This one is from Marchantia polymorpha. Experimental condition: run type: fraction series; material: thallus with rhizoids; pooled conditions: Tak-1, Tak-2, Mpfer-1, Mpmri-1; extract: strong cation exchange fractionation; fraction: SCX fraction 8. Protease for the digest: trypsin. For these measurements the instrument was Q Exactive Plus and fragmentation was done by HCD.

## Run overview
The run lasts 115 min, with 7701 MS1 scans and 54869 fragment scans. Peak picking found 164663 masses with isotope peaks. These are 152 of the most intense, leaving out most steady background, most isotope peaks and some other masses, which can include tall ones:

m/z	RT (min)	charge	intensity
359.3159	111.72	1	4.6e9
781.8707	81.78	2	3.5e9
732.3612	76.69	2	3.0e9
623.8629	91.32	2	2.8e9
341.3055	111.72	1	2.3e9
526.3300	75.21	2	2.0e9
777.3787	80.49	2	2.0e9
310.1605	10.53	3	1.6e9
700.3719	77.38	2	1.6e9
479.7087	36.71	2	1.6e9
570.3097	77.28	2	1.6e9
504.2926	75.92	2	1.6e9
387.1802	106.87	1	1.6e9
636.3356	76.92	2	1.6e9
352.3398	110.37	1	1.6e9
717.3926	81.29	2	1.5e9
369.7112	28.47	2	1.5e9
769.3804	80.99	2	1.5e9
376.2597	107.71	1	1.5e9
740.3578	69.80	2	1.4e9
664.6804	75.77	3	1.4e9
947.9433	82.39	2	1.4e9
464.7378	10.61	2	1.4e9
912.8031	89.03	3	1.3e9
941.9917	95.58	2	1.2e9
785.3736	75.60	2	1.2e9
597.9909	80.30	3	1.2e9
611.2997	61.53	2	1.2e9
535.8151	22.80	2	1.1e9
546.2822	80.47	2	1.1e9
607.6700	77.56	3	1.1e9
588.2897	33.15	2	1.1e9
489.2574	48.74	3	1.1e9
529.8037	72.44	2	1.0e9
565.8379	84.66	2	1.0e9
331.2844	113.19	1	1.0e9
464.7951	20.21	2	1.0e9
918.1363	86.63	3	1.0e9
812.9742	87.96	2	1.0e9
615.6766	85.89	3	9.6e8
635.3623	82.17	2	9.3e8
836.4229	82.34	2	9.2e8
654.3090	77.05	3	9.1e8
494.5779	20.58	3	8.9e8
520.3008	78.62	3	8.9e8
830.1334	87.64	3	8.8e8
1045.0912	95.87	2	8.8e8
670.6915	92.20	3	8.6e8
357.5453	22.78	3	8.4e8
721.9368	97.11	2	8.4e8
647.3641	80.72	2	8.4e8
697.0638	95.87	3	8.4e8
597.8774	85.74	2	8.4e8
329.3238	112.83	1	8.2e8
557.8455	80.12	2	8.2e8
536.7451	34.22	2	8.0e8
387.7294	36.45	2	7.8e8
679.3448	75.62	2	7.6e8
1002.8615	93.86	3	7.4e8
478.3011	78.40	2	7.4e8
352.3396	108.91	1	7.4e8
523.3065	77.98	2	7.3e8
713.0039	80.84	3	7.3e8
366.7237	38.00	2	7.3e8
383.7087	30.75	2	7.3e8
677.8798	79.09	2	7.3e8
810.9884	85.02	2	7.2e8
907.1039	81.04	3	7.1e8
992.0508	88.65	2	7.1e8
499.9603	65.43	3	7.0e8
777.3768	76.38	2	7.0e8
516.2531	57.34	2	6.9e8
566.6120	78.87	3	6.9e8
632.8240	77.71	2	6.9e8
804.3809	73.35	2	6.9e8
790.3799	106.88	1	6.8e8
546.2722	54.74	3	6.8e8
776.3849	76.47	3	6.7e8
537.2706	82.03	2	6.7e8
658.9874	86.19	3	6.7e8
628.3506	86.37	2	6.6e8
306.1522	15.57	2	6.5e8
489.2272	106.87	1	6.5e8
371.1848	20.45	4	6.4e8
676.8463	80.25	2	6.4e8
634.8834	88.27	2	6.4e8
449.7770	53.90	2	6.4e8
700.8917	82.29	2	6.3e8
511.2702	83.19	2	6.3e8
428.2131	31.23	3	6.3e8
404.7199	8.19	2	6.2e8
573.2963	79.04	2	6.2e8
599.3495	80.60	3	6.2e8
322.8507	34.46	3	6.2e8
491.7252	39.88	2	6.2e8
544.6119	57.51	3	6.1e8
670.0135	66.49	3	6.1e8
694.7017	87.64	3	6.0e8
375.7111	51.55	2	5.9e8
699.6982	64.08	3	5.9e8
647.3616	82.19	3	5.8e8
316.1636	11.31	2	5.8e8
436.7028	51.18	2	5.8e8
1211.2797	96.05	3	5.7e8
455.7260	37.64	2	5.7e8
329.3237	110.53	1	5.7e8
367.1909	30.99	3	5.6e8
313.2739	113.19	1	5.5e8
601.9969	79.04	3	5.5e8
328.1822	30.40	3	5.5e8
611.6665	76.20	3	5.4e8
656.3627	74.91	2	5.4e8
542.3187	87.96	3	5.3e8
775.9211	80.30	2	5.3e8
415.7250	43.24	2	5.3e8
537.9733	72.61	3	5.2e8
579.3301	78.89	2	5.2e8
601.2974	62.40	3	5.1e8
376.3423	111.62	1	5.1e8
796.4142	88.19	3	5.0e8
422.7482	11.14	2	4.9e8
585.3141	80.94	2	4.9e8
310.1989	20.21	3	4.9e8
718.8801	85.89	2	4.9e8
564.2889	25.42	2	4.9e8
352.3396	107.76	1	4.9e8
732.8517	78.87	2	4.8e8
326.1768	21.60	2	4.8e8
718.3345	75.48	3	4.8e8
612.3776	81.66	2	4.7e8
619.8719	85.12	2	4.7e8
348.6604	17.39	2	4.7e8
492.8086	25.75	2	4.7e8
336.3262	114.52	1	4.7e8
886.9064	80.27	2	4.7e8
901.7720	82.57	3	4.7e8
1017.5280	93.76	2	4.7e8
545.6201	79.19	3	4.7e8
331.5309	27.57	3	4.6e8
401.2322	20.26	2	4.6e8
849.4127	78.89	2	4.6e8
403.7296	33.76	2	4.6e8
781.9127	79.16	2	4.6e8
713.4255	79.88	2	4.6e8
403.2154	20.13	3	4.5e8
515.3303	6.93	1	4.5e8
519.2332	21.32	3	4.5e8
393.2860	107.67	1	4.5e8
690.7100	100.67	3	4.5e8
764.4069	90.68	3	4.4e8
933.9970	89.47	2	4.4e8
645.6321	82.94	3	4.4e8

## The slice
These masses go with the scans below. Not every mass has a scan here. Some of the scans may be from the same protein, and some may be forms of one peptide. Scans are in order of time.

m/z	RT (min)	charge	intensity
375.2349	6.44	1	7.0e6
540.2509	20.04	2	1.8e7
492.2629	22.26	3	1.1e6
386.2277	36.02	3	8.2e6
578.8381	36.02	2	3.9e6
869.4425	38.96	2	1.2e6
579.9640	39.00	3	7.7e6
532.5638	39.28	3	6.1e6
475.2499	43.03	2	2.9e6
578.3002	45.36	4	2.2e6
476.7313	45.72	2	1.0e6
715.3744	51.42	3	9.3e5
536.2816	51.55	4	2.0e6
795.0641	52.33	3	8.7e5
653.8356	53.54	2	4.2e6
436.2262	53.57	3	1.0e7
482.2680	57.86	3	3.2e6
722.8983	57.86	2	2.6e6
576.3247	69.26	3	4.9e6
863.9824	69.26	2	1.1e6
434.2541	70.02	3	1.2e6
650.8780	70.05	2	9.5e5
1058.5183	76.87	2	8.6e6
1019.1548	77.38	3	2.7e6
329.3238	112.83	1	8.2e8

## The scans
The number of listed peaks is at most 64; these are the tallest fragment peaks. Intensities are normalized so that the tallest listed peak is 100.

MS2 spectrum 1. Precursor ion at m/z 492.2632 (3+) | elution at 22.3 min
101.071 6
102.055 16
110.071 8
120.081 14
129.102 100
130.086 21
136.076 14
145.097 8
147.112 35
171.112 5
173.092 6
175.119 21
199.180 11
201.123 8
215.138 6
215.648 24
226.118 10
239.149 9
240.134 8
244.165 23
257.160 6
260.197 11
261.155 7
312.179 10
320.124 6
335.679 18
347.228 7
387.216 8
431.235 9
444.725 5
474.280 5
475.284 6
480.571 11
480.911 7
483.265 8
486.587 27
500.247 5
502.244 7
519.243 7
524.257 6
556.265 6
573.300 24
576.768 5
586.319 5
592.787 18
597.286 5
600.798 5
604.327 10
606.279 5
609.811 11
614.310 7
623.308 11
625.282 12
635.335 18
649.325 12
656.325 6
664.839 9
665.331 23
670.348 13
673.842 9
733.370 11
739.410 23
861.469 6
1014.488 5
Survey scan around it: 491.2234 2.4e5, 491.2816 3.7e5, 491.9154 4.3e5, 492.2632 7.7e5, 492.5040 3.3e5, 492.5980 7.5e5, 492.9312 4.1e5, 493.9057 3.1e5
Candidates:
1) KQELDKEEQSLK (prob. 99%)
Peak annotations: imm Q = 101.07; imm E = 102.06; b2-H2O++ = 120.08; y1-H2O = 129.10; y1-NH3 = 130.09; y1 = 147.11; b2-H2O = 239.15; b2-NH3 = 240.13; b2 = 257.16; y2 = 260.20; y3 = 347.23; y7++ = 431.24; y4 = 475.28; prec-NH3+++ = 486.59; b9-NH3++ = 556.27; y5-H2O = 586.32; b5-NH3 = 597.29; y10-H2O++ = 600.80; y5 = 604.33; y10++ = 609.81; b5 = 614.31; b11-NH3++ = 656.33; b11++ = 664.84; y11-NH3++ = 665.33; y11++ = 673.84; y6 = 733.37; y7 = 861.47

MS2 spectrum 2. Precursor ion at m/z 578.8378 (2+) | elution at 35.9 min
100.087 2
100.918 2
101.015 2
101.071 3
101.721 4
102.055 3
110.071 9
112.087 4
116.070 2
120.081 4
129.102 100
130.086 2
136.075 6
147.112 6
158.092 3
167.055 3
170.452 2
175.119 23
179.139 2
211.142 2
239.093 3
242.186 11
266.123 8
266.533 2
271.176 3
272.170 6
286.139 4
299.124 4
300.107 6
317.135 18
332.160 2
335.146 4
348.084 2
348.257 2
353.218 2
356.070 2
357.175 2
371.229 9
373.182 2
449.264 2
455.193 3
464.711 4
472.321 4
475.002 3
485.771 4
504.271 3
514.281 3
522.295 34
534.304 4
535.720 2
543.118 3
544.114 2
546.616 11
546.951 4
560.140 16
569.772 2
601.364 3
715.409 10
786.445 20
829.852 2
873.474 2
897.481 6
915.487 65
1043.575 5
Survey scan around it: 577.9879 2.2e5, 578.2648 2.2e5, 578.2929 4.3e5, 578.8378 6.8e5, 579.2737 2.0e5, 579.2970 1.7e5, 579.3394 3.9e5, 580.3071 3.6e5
Candidates:
1) IKEANEALLR (prob. 99%)
Peak annotations: imm E = 102.06; imm R-NH3 = 112.09; y1-NH3 = 158.09; y1 = 175.12; b2 = 242.19; y2-NH3 = 271.18; b3-H2O = 353.22; b3 = 371.23; y4 = 472.32; y9++ = 522.30; y5 = 601.36; y6 = 715.41; y7 = 786.45; y8-H2O = 897.48; y8 = 915.49; y9 = 1043.58

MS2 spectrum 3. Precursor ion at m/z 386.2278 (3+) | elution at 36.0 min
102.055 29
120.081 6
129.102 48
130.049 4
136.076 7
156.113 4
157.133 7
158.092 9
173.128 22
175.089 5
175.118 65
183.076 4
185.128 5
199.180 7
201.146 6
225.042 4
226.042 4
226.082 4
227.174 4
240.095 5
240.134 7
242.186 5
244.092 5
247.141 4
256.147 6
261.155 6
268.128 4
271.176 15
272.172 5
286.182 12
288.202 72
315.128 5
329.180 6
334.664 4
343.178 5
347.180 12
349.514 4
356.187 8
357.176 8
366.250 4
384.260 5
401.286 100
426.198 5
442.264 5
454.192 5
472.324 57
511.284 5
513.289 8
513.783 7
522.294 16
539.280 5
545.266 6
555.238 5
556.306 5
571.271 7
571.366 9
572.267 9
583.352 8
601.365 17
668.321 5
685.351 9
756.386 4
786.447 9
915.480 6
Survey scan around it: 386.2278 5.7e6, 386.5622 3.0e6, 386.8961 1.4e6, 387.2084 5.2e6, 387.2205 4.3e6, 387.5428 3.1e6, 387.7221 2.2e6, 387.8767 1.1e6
Same neutral mass as scan 2, in a different charge state and at about the same time. The peaks in common include that scan's b2, y1, y4, y5, y7, y8 and y9++.
Candidates:
1) IKEANEALLR (prob. 99%)
Peak annotations: imm E = 102.06; int(AL-CO) = 157.13; y1-NH3 = 158.09; y1 = 175.12; int(AL) = 185.13; int(LL-CO) = 199.18; y3++ = 201.15; int(NE-H2O) = 226.08; int(LL) = 227.17; b2 = 242.19; int(NE) = 244.09; y2-NH3 = 271.18; y2 = 288.20; int(EAN) = 315.13; int(KEA) = 329.18; b6-NH3++ = 334.66; b6++ = 343.18; y3-NH3 = 384.26; y3 = 401.29; b4 = 442.26; y4 = 472.32; y9-H2O++ = 513.29; y9-NH3++ = 513.78; y9++ = 522.29; b5-NH3 = 539.28; b5 = 556.31; y5-H2O = 583.35; y5 = 601.37; b6-NH3 = 668.32; b6 = 685.35; b7 = 756.39; y7 = 786.45; y8 = 915.48

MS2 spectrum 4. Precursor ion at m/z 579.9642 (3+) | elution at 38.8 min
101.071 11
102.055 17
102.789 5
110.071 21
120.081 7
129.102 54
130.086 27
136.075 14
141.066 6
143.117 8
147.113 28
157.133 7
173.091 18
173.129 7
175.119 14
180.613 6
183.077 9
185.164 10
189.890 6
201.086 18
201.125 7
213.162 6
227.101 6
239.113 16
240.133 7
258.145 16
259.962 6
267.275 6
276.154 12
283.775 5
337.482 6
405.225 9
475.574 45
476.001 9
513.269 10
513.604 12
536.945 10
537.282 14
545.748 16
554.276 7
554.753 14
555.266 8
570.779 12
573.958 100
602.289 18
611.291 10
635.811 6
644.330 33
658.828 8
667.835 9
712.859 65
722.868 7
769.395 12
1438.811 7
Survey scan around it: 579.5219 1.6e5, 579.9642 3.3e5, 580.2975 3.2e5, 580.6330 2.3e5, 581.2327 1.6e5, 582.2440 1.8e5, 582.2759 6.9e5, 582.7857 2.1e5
Candidates:
1) EALHNEREEILQEK (prob. 99%)
Peak annotations: imm Q = 101.07; a1 = 102.06; imm H = 110.07; y1-H2O = 129.10; y1-NH3 = 130.09; y1 = 147.11; a2 = 173.09; b2-H2O = 183.08; b2 = 201.09; y2-H2O = 258.15; y2 = 276.15; y11+++ = 475.57; y12+++ = 513.27; y12+++ M+1 = 513.60; y13+++ = 536.95; y13+++ M+1 = 537.28; b9-H2O++ = 545.75; b9++ = 554.75; prec-H2O+++ = 573.96; b10-H2O++ = 602.29; b10++ = 611.29; y10-NH3++ = 635.81; y10++ = 644.33; b11-H2O++ = 658.83; b11++ = 667.84; y11++ = 712.86; b12-H2O++ = 722.87; y12++ = 769.40

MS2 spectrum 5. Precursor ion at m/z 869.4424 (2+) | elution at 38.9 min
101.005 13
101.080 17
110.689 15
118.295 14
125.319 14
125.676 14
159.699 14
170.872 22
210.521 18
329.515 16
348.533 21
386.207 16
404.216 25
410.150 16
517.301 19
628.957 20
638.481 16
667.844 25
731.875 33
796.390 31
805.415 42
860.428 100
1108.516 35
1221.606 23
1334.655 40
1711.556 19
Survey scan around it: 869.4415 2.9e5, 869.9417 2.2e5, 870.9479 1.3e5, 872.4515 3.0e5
Candidates:
1) EALHNEREEILQEK (prob. 90%)
Peak annotations: y3-H2O = 386.21; y3 = 404.22; y4 = 517.30; b11++ = 667.84; b12++ = 731.88; b13++ = 796.39; prec-H2O++ = 860.43; b9 = 1108.52; b10 = 1221.61; b11 = 1334.66

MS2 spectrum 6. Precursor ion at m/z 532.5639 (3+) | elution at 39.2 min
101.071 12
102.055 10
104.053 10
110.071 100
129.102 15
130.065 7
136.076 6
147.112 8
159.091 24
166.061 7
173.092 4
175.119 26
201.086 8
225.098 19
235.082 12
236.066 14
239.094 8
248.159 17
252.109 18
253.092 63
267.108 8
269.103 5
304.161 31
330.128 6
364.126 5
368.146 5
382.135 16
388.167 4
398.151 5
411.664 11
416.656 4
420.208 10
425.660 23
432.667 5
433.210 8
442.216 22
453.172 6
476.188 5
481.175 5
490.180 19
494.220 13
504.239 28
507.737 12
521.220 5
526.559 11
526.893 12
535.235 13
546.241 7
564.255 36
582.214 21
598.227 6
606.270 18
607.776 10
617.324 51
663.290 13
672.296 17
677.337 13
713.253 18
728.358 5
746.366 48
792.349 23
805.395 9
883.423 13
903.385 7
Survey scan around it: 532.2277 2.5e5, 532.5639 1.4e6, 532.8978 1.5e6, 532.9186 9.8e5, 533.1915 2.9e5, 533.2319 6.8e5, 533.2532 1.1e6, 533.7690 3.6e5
Candidates:
1) DHEAEMHELAEER (prob. 99%)
Peak annotations: imm E = 102.06; imm M = 104.05; imm H = 110.07; int(EA-CO) = 173.09; y1 = 175.12; int(EA) = 201.09; a2 = 225.10; b2-H2O = 235.08; b2 = 253.09; int(HE) = 267.11; int(MH) = 269.10; y2 = 304.16; int(EAE) = 330.13; b3-H2O = 364.13; b3 = 382.14; int(EMH) = 398.15; b7-H2O++ = 416.66; b7++ = 425.66; y7++ = 442.22; b4 = 453.17; b8-H2O++ = 481.18; b8++ = 490.18; y12+++ = 494.22; y4 = 504.24; y8++ = 507.74; prec-H2O+++ = 526.56; prec-H2O+++ M+1 = 526.89; b5 = 582.21; y10++ = 607.78; y5 = 617.32; y11-H2O++ = 663.29; y11++ = 672.30; b6 = 713.25; y6-H2O = 728.36; y6 = 746.37; y7 = 883.42
Probably co-isolated: NHPTNIQWADGDTK, 3+, precursor 532.92. Ions: y1 = 147.11; y2 = 248.16; b2 = 252.11; y4 = 420.21; y5 = 535.24; b5 = 564.26; y6 = 606.27; b6 = 677.34; y7 = 792.35; b7 = 805.40

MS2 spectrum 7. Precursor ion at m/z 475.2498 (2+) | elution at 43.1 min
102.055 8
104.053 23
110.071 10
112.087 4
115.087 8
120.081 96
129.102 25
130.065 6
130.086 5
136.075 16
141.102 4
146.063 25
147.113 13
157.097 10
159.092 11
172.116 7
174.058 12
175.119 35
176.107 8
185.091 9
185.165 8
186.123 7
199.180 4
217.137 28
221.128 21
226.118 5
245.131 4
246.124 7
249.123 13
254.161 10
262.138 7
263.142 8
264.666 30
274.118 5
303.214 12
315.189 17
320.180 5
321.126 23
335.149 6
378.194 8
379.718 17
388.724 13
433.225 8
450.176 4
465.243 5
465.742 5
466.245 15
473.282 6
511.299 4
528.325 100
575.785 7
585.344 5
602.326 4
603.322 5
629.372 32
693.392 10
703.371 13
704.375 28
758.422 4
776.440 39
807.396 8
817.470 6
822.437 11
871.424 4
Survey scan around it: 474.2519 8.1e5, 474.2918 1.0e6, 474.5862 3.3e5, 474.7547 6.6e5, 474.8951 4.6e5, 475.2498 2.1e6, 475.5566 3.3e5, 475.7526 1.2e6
Candidates:
1) (ac)-MFTPQKR (prob. 98%)
Peak annotations: imm M = 104.05; imm R-NH3 = 112.09; imm F = 120.08; a1 = 146.06; b1 = 174.06; y1 = 175.12; int(FT-CO) = 221.13; int(PQ) = 226.12; int(FT) = 249.12; y4++ = 264.67; y2 = 303.21; y5++ = 315.19; b2 = 321.13; y6-H2O++ = 379.72; y6++ = 388.72; prec-H2O++ = 466.25; y4-NH3 = 511.30; y4 = 528.33; y5 = 629.37; y6 = 776.44

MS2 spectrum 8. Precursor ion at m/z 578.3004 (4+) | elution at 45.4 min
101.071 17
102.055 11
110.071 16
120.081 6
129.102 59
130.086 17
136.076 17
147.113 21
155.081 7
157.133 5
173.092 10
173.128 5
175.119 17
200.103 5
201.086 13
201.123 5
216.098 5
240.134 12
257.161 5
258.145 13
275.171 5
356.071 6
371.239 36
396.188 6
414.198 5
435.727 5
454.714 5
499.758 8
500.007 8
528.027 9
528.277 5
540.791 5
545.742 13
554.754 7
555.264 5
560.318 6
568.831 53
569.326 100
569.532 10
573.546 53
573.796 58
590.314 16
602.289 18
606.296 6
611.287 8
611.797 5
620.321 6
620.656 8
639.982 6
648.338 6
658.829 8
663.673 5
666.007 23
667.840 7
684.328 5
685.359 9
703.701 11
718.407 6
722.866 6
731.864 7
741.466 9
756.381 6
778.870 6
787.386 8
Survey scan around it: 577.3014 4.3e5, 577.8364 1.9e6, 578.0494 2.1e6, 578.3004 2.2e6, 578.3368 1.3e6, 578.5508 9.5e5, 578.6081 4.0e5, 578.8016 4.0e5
Candidates:
1) EALHNEREEILQEKDTVQK via the M+1 peak (prob. 99%)
Peak annotations: imm Q = 101.07; a1 = 102.06; imm H = 110.07; y1-H2O = 129.10; y1-NH3 = 130.09; y1 = 147.11; a2 = 173.09; int(TV-CO) = 173.13; b2 = 201.09; int(TV) = 201.12; y2-H2O = 257.16; y2-NH3 = 258.15; y2 = 275.17; y16++++ = 499.76; y16++++ M+1 = 500.01; y17++++ = 528.03; int(REEI) = 528.28; b9-H2O++ = 545.74; b9++ = 554.75; prec-H2O++++ = 573.55; prec-NH3++++ = 573.80; y5 = 590.31; b10-H2O++ = 602.29; y15+++ = 620.32; y15+++ M+1 = 620.66; b11-H2O++ = 658.83; y16+++ = 666.01; b11++ = 667.84; y17+++ = 703.70; y6 = 718.41; b12-H2O++ = 722.87; b12++ = 731.86; b13-H2O++ = 787.39

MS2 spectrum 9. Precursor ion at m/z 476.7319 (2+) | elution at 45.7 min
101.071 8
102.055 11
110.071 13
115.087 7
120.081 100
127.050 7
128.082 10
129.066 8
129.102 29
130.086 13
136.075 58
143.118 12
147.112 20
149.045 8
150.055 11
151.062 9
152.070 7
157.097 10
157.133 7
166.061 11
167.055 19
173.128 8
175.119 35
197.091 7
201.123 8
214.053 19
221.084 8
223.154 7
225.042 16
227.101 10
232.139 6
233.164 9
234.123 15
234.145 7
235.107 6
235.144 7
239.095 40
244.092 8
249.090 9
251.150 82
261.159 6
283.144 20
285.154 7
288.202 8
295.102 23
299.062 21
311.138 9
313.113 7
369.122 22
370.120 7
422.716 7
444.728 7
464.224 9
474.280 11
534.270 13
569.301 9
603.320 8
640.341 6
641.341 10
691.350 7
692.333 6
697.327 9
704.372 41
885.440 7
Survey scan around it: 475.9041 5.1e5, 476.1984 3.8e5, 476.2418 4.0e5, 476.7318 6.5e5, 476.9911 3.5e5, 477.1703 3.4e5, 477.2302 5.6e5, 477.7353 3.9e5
Candidates:
1) TM(ox)TEWLR (prob. 90%)
Peak annotations: imm E = 102.06; y1 = 175.12; b2 = 249.09; y2 = 288.20; prec-CH4SO++ = 444.73; y3 = 474.28; y4 = 603.32; y5 = 704.37

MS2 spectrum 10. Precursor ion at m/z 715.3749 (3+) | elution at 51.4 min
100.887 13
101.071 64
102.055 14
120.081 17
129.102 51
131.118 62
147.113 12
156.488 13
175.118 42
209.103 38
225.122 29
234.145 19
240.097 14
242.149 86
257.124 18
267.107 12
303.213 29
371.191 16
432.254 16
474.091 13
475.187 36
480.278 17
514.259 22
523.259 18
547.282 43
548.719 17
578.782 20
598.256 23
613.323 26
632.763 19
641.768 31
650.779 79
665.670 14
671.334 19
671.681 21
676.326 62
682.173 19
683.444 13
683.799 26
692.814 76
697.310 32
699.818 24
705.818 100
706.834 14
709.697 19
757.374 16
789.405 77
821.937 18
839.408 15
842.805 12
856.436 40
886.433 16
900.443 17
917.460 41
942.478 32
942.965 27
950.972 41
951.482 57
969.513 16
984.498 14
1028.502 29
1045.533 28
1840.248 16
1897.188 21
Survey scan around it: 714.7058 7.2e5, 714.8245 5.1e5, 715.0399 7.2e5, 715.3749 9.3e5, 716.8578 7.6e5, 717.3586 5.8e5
Candidates:
1) LQEEKEVLQQQIEDEKR via the M+2 peak (prob. 99%)
Peak annotations: imm Q = 101.07; imm E = 102.06; y1 = 175.12; b2-NH3 = 225.12; b2 = 242.15; int(QQ) = 257.12; y2 = 303.21; b3 = 371.19; y3 = 432.25; y8-H2O++ = 514.26; y8++ = 523.26; y4 = 547.28; y9-NH3++ = 578.78; b10++ = 613.32; y5 = 676.33; b6 = 757.37; y6 = 789.41; y13++ = 821.94; b7-NH3 = 839.41; b7 = 856.44; y7-NH3 = 900.44; y7 = 917.46; y15-NH3++ = 942.48; y15++ = 950.97; b8 = 969.51; b16++ = 984.50; y8-NH3 = 1028.50; y8 = 1045.53

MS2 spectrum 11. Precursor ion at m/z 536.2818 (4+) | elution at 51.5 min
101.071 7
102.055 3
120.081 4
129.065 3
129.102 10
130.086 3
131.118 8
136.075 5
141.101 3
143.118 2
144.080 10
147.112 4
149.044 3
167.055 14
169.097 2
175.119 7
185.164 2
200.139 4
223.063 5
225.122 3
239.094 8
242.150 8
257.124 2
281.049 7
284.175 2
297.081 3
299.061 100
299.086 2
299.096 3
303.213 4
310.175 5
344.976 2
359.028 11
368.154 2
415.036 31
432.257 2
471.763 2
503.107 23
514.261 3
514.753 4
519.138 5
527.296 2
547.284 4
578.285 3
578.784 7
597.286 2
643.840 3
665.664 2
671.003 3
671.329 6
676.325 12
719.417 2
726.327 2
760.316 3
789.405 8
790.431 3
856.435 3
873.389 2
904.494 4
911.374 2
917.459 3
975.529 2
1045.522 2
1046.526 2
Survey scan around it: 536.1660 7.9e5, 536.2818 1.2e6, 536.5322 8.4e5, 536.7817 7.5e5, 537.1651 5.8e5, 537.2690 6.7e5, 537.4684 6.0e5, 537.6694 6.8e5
Candidates:
1) LQEEKEVLQQQIEDEKR (prob. 99%)
Peak annotations: imm Q = 101.07; imm E = 102.06; y1 = 175.12; b2-NH3 = 225.12; b2 = 242.15; y2 = 303.21; y3 = 432.26; y8-H2O++ = 514.26; y8-NH3++ = 514.75; y4 = 547.28; y9-H2O++ = 578.29; y9-NH3++ = 578.78; y10++ = 643.84; y5 = 676.33; y6 = 789.41; b7 = 856.44; y7 = 917.46; y8 = 1045.52; y8 M+1 = 1046.53

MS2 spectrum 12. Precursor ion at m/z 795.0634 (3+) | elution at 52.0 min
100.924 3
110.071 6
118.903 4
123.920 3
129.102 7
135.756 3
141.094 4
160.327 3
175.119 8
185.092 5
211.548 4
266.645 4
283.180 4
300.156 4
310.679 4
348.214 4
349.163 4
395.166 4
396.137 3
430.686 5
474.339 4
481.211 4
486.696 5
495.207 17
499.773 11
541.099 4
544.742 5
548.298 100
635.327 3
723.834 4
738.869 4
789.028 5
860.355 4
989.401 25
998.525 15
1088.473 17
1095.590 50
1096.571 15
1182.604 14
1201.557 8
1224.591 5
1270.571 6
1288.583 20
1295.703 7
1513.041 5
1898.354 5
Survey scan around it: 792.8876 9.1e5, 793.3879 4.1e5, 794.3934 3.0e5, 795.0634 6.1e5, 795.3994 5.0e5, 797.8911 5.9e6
Candidates:
1) RGQM(ox)GQDAEVLSPPQQGQSVVR (prob. 90%)
Peak annotations: y1 = 175.12; int(SP) = 185.09; int(AEV) = 300.16; b7++ = 395.17; b8++ = 430.69; b9-NH3++ = 486.70; b9++ = 495.21; y9++ = 499.77; b10++ = 544.74; y10++ = 548.30; b8 = 860.36; b9 = 989.40; y9 = 998.53; b10 = 1088.47; y10 = 1095.59; y11 = 1182.60; b11 = 1201.56; b12-CH4SO = 1224.59; b12-H2O = 1270.57; b12 = 1288.58; y12 = 1295.70

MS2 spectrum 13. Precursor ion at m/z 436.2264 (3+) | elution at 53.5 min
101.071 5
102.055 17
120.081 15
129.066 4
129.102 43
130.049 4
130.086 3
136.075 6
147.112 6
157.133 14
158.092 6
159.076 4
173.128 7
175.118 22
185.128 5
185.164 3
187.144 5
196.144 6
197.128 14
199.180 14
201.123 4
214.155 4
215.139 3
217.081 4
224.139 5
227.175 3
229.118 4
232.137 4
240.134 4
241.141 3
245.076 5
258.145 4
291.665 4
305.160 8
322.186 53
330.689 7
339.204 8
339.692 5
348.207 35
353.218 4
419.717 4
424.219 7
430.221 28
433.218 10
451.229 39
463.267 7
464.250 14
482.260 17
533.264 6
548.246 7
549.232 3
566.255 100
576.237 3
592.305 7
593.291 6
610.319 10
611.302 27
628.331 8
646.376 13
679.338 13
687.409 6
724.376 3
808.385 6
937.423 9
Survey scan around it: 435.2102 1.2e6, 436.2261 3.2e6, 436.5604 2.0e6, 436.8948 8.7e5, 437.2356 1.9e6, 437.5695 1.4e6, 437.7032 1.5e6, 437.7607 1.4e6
Candidates:
1) QLKEEIDEFR (prob. 99%)
Peak annotations: a1 = 101.07; imm E = 102.06; imm F = 120.08; y1-NH3 = 158.09; y1 = 175.12; int(ID-CO) = 201.12; a2 = 214.16; int(DE-CO) = 217.08; b2-H2O = 224.14; int(ID) = 229.12; int(KE-H2O) = 240.13; b4-H2O++ = 241.14; int(DE) = 245.08; int(KE) = 258.15; y2-NH3 = 305.16; y2 = 322.19; b3-NH3 = 353.22; b7-H2O++ = 419.72; prec-H2O+++ = 430.22; y3-H2O = 433.22; y3 = 451.23; b4-NH3 = 482.26; y8++ = 533.26; y4-H2O = 548.25; y4-NH3 = 549.23; y4 = 566.26; b5-H2O = 610.32; b5-NH3 = 611.30; b5 = 628.33; y5 = 679.34; y6 = 808.39; y7 = 937.42

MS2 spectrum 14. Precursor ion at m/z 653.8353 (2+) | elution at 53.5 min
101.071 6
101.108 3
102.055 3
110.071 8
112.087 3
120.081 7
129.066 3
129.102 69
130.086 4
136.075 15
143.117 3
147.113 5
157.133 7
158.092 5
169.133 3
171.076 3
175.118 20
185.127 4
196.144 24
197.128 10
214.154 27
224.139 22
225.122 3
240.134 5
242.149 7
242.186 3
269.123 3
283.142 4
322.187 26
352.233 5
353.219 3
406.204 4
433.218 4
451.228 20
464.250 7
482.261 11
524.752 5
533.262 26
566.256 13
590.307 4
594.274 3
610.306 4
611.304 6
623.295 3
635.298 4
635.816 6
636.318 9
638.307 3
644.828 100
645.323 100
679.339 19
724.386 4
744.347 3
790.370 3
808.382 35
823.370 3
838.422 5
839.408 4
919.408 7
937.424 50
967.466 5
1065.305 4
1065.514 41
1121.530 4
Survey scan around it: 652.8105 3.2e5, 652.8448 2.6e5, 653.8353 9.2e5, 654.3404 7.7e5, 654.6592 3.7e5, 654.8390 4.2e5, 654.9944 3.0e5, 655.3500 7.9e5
Same neutral mass as scan 13, in a different charge state and at about the same time. The peaks in common include that scan's y1, y2, y3, y4, y5, y6, y7 and y8++.
Candidates:
1) QLKEEIDEFR (prob. 99%)
Peak annotations: a1 = 101.07; imm K = 101.11; imm E = 102.06; imm R-NH3 = 112.09; imm F = 120.08; y1-NH3 = 158.09; y1 = 175.12; a2 = 214.15; b2-H2O = 224.14; b2-NH3 = 225.12; b2 = 242.15; int(LK) = 242.19; y2 = 322.19; b3-H2O = 352.23; b3-NH3 = 353.22; y3-H2O = 433.22; y3 = 451.23; b4-NH3 = 482.26; y8-NH3++ = 524.75; y8++ = 533.26; y4 = 566.26; b5-NH3 = 611.30; prec-H2O++ = 644.83; prec-NH3++ = 645.32; y5 = 679.34; b6-NH3 = 724.39; y6-H2O = 790.37; y6 = 808.38; b7-H2O = 838.42; b7-NH3 = 839.41; y7-H2O = 919.41; y7 = 937.42; b8-H2O = 967.47; y8 = 1065.51

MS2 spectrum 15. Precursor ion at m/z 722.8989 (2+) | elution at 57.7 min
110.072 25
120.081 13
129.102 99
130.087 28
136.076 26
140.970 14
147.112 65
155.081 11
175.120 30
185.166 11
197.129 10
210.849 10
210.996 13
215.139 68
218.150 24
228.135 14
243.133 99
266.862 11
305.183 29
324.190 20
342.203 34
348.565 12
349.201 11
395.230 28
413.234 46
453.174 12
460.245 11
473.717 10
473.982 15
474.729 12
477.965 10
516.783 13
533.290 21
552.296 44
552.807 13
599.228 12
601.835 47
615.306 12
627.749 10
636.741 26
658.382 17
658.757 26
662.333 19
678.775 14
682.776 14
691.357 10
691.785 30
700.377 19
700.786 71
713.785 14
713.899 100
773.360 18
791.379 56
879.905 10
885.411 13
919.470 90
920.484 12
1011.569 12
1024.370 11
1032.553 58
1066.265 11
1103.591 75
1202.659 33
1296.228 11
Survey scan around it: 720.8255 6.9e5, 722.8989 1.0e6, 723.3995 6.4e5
Candidates:
1) ELVALKEEVESAK (prob. 99%)
Peak annotations: y1-H2O = 129.10; y1-NH3 = 130.09; y1 = 147.11; a2 = 215.14; y2 = 218.15; b2 = 243.13; y3 = 305.18; b3-H2O = 324.19; b3 = 342.20; b4-H2O = 395.23; b4 = 413.23; y8++ = 460.25; y9++ = 516.78; y5 = 533.29; y10++ = 552.30; y11++ = 601.84; y12++ = 658.38; y6 = 662.33; prec-H2O++ = 713.90; y7-H2O = 773.36; y7 = 791.38; y8 = 919.47; b9 = 1011.57; y9 = 1032.55; y10 = 1103.59; y11 = 1202.66

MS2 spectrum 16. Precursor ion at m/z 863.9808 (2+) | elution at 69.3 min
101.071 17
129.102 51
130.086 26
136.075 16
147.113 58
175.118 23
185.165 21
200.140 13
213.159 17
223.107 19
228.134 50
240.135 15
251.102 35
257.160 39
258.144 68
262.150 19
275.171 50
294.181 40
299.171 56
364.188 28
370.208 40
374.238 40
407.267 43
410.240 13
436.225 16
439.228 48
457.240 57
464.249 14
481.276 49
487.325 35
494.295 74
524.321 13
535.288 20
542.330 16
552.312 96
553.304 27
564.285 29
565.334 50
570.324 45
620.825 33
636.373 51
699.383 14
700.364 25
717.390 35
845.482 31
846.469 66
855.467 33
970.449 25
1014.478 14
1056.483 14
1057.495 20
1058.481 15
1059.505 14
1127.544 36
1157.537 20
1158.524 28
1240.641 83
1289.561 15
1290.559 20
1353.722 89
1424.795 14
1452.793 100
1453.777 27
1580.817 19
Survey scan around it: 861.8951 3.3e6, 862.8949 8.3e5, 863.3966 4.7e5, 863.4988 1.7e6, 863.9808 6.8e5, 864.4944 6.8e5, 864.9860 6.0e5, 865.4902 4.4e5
Candidates:
1) VIEEEREELLLVQK (prob. 99%)
Peak annotations: imm Q = 101.07; y1-H2O = 129.10; y1-NH3 = 130.09; y1 = 147.11; a2 = 185.17; b2 = 213.16; y2-H2O = 257.16; y2-NH3 = 258.14; y2 = 275.17; y3 = 374.24; y4 = 487.33; b9++ = 564.29; b10++ = 620.83; prec-NH3++ = 855.47; b8 = 1014.48; b9 = 1127.54; b10 = 1240.64; b11 = 1353.72; a12 = 1424.80; b12 = 1452.79

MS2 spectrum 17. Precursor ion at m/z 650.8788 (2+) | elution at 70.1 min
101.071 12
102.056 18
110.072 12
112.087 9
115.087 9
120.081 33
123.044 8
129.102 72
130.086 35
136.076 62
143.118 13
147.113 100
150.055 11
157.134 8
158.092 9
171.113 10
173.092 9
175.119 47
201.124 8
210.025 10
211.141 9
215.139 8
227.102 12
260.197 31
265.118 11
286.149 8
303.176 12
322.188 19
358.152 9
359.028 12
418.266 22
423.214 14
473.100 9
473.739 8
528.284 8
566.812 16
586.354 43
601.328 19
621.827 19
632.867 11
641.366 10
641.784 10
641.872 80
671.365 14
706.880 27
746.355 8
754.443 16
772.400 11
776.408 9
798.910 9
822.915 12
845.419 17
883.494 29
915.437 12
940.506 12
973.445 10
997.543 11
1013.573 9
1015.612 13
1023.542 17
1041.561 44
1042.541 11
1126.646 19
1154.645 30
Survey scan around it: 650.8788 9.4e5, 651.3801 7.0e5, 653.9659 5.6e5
Candidates:
1) ERLEILEGTLK (prob. 99%)
Peak annotations: a1 = 102.06; imm R-NH3 = 112.09; y1-H2O = 129.10; y1-NH3 = 130.09; y1 = 147.11; int(TL) = 215.14; y2 = 260.20; b2 = 286.15; y6-NH3++ = 322.19; y4 = 418.27; b4 = 528.28; y10++ = 586.35; b5 = 641.37; prec-H2O++ = 641.87; b6 = 754.44; b7 = 883.49; b8 = 940.51; y9 = 1015.61; b9-H2O = 1023.54; b9 = 1041.56; a10 = 1126.65; b10 = 1154.65

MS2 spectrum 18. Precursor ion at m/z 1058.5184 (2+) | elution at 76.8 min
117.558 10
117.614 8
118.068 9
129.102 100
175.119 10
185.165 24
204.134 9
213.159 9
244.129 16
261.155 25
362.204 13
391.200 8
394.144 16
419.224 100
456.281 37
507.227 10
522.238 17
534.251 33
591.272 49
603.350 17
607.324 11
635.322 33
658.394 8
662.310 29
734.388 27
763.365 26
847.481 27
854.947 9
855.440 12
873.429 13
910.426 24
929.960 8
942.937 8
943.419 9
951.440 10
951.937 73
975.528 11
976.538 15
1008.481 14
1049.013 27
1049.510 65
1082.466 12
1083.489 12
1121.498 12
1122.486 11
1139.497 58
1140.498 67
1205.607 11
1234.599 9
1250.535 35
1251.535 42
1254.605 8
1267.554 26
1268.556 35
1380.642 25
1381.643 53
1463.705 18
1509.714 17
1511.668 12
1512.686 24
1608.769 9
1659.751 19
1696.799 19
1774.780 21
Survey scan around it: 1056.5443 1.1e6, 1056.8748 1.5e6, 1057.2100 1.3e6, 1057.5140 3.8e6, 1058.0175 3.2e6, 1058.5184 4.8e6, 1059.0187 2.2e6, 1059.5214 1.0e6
Candidates:
1) QEIHVQFLTNSEDLSAER (prob. 90%)
Peak annotations: y1 = 175.12; b5 = 607.32; y15++ = 873.43; y16++ = 929.96; prec-H2O++ = 1049.51; y10 = 1121.50; y11 = 1234.60; y12 = 1381.64; y13 = 1509.71; y14 = 1608.77

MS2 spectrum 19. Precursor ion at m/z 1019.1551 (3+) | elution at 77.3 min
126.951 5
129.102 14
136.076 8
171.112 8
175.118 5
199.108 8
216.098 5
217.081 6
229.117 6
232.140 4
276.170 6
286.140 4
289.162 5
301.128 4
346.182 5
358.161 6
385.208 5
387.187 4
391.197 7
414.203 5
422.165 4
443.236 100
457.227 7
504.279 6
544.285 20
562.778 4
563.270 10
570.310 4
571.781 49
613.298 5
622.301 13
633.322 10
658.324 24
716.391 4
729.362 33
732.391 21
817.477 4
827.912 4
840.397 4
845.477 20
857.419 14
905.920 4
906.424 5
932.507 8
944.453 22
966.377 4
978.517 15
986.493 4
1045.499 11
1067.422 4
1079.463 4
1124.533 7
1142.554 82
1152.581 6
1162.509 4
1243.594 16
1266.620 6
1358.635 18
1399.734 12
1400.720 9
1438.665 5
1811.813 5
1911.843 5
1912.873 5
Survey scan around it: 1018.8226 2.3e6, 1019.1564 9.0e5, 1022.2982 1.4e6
Candidates:
1) FKDIEVLSGYNGDSGLDTPTSQANTPGGGR via the M+2 peak (prob. 90%)
2) FKDIEVLSGYN(deam)GDSGLDTPTSQANTPGGGR via the M+1 peak (prob. 5%)
The 1 Da shift has two readings: isotope or deamidation.
Peak annotations (top candidate): imm Y = 136.08; int(GL) = 171.11; y1 = 175.12; int(TP) = 199.11; int(SQ) = 216.10; int(DT) = 217.08; int(DI) = 229.12; y2 = 232.14; b2 = 276.17; int(GLD) = 286.14; y3 = 289.16; y4 = 346.18; int(DIE) = 358.16; int(GLDT) = 387.19; b3 = 391.20; int(SGYN) = 422.17; y5 = 443.24; int(DIEV) = 457.23; b4 = 504.28; y6 = 544.29; y12-H2O++ = 562.78; y12-NH3++ = 563.27; y12++ = 571.78; y13-H2O++ = 613.30; y13++ = 622.30; b5 = 633.32; y7 = 658.32; y8 = 729.36; b6 = 732.39; a7 = 817.48; y9-NH3 = 840.40; b7 = 845.48; y9 = 857.42; b17++ = 905.92; b17++ M+1 = 906.42; b8 = 932.51; y10 = 944.45; y11 = 1045.50; y12-H2O = 1124.53; y12 = 1142.55; b10 = 1152.58; y13 = 1243.59; b11 = 1266.62; y14 = 1358.64; b13 = 1438.67

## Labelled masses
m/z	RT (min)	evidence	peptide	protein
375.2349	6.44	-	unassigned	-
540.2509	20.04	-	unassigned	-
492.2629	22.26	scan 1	KQELDKEEQSLK	Uncharacterized protein (A0A176VHF4)
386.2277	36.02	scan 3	IKEANEALLR	Uncharacterized protein (A0A176VHF4)
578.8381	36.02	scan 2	IKEANEALLR	Uncharacterized protein (A0A176VHF4)
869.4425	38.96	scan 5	EALHNEREEILQEK	Uncharacterized protein (A0A176VHF4)
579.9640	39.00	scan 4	EALHNEREEILQEK	Uncharacterized protein (A0A176VHF4)
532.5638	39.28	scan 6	DHEAEMHELAEER	Uncharacterized protein (A0A176VHF4)
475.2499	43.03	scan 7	(ac)-MFTPQKR	Uncharacterized protein (A0A176VHF4)
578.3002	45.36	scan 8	EALHNEREEILQEKDTVQK via the M+1 peak	Uncharacterized protein (A0A176VHF4)
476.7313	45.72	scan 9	TM(ox)TEWLR	Uncharacterized protein (A0A176VHF4)
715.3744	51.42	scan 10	LQEEKEVLQQQIEDEKR via the M+2 peak	Uncharacterized protein (A0A176VHF4)
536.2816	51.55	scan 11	LQEEKEVLQQQIEDEKR	Uncharacterized protein (A0A176VHF4)
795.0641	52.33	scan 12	RGQM(ox)GQDAEVLSPPQQGQSVVR	Uncharacterized protein (A0A176VHF4)
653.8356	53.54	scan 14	QLKEEIDEFR	Uncharacterized protein (A0A176VHF4)
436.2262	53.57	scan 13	QLKEEIDEFR	Uncharacterized protein (A0A176VHF4)
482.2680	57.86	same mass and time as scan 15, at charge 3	ELVALKEEVESAK	Uncharacterized protein (A0A176VHF4)
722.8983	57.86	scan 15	ELVALKEEVESAK	Uncharacterized protein (A0A176VHF4)
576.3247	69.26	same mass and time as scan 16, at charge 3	VIEEEREELLLVQK	Uncharacterized protein (A0A176VHF4)
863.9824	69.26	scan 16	VIEEEREELLLVQK	Uncharacterized protein (A0A176VHF4)
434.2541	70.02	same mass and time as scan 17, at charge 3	ERLEILEGTLK	Uncharacterized protein (A0A176VHF4)
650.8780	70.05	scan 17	ERLEILEGTLK	Uncharacterized protein (A0A176VHF4)
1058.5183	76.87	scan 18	QEIHVQFLTNSEDLSAER	Uncharacterized protein (A0A176VHF4)
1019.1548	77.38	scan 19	FKDIEVLSGYNGDSGLDTPTSQANTPGGGR via the M+2 peak	Uncharacterized protein (A0A176VHF4)
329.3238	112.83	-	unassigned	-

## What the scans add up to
- Scans 1, 2, 3, 4, 5, 6, 7, 8, 9, 10, 11, 12, 13, 14, 15, 16, 17, 18 and 19: 15 peptides of Uncharacterized protein (AXG93_4751s1330, A0A176VHF4). These scans cover residues 1-7, 279-290, 413-423, 449-461, 586-598, 612-628, 639-662, 709-715, 726-743, 812-821, 873-891, 921-942 and 1160-1189 of its 1469 residues.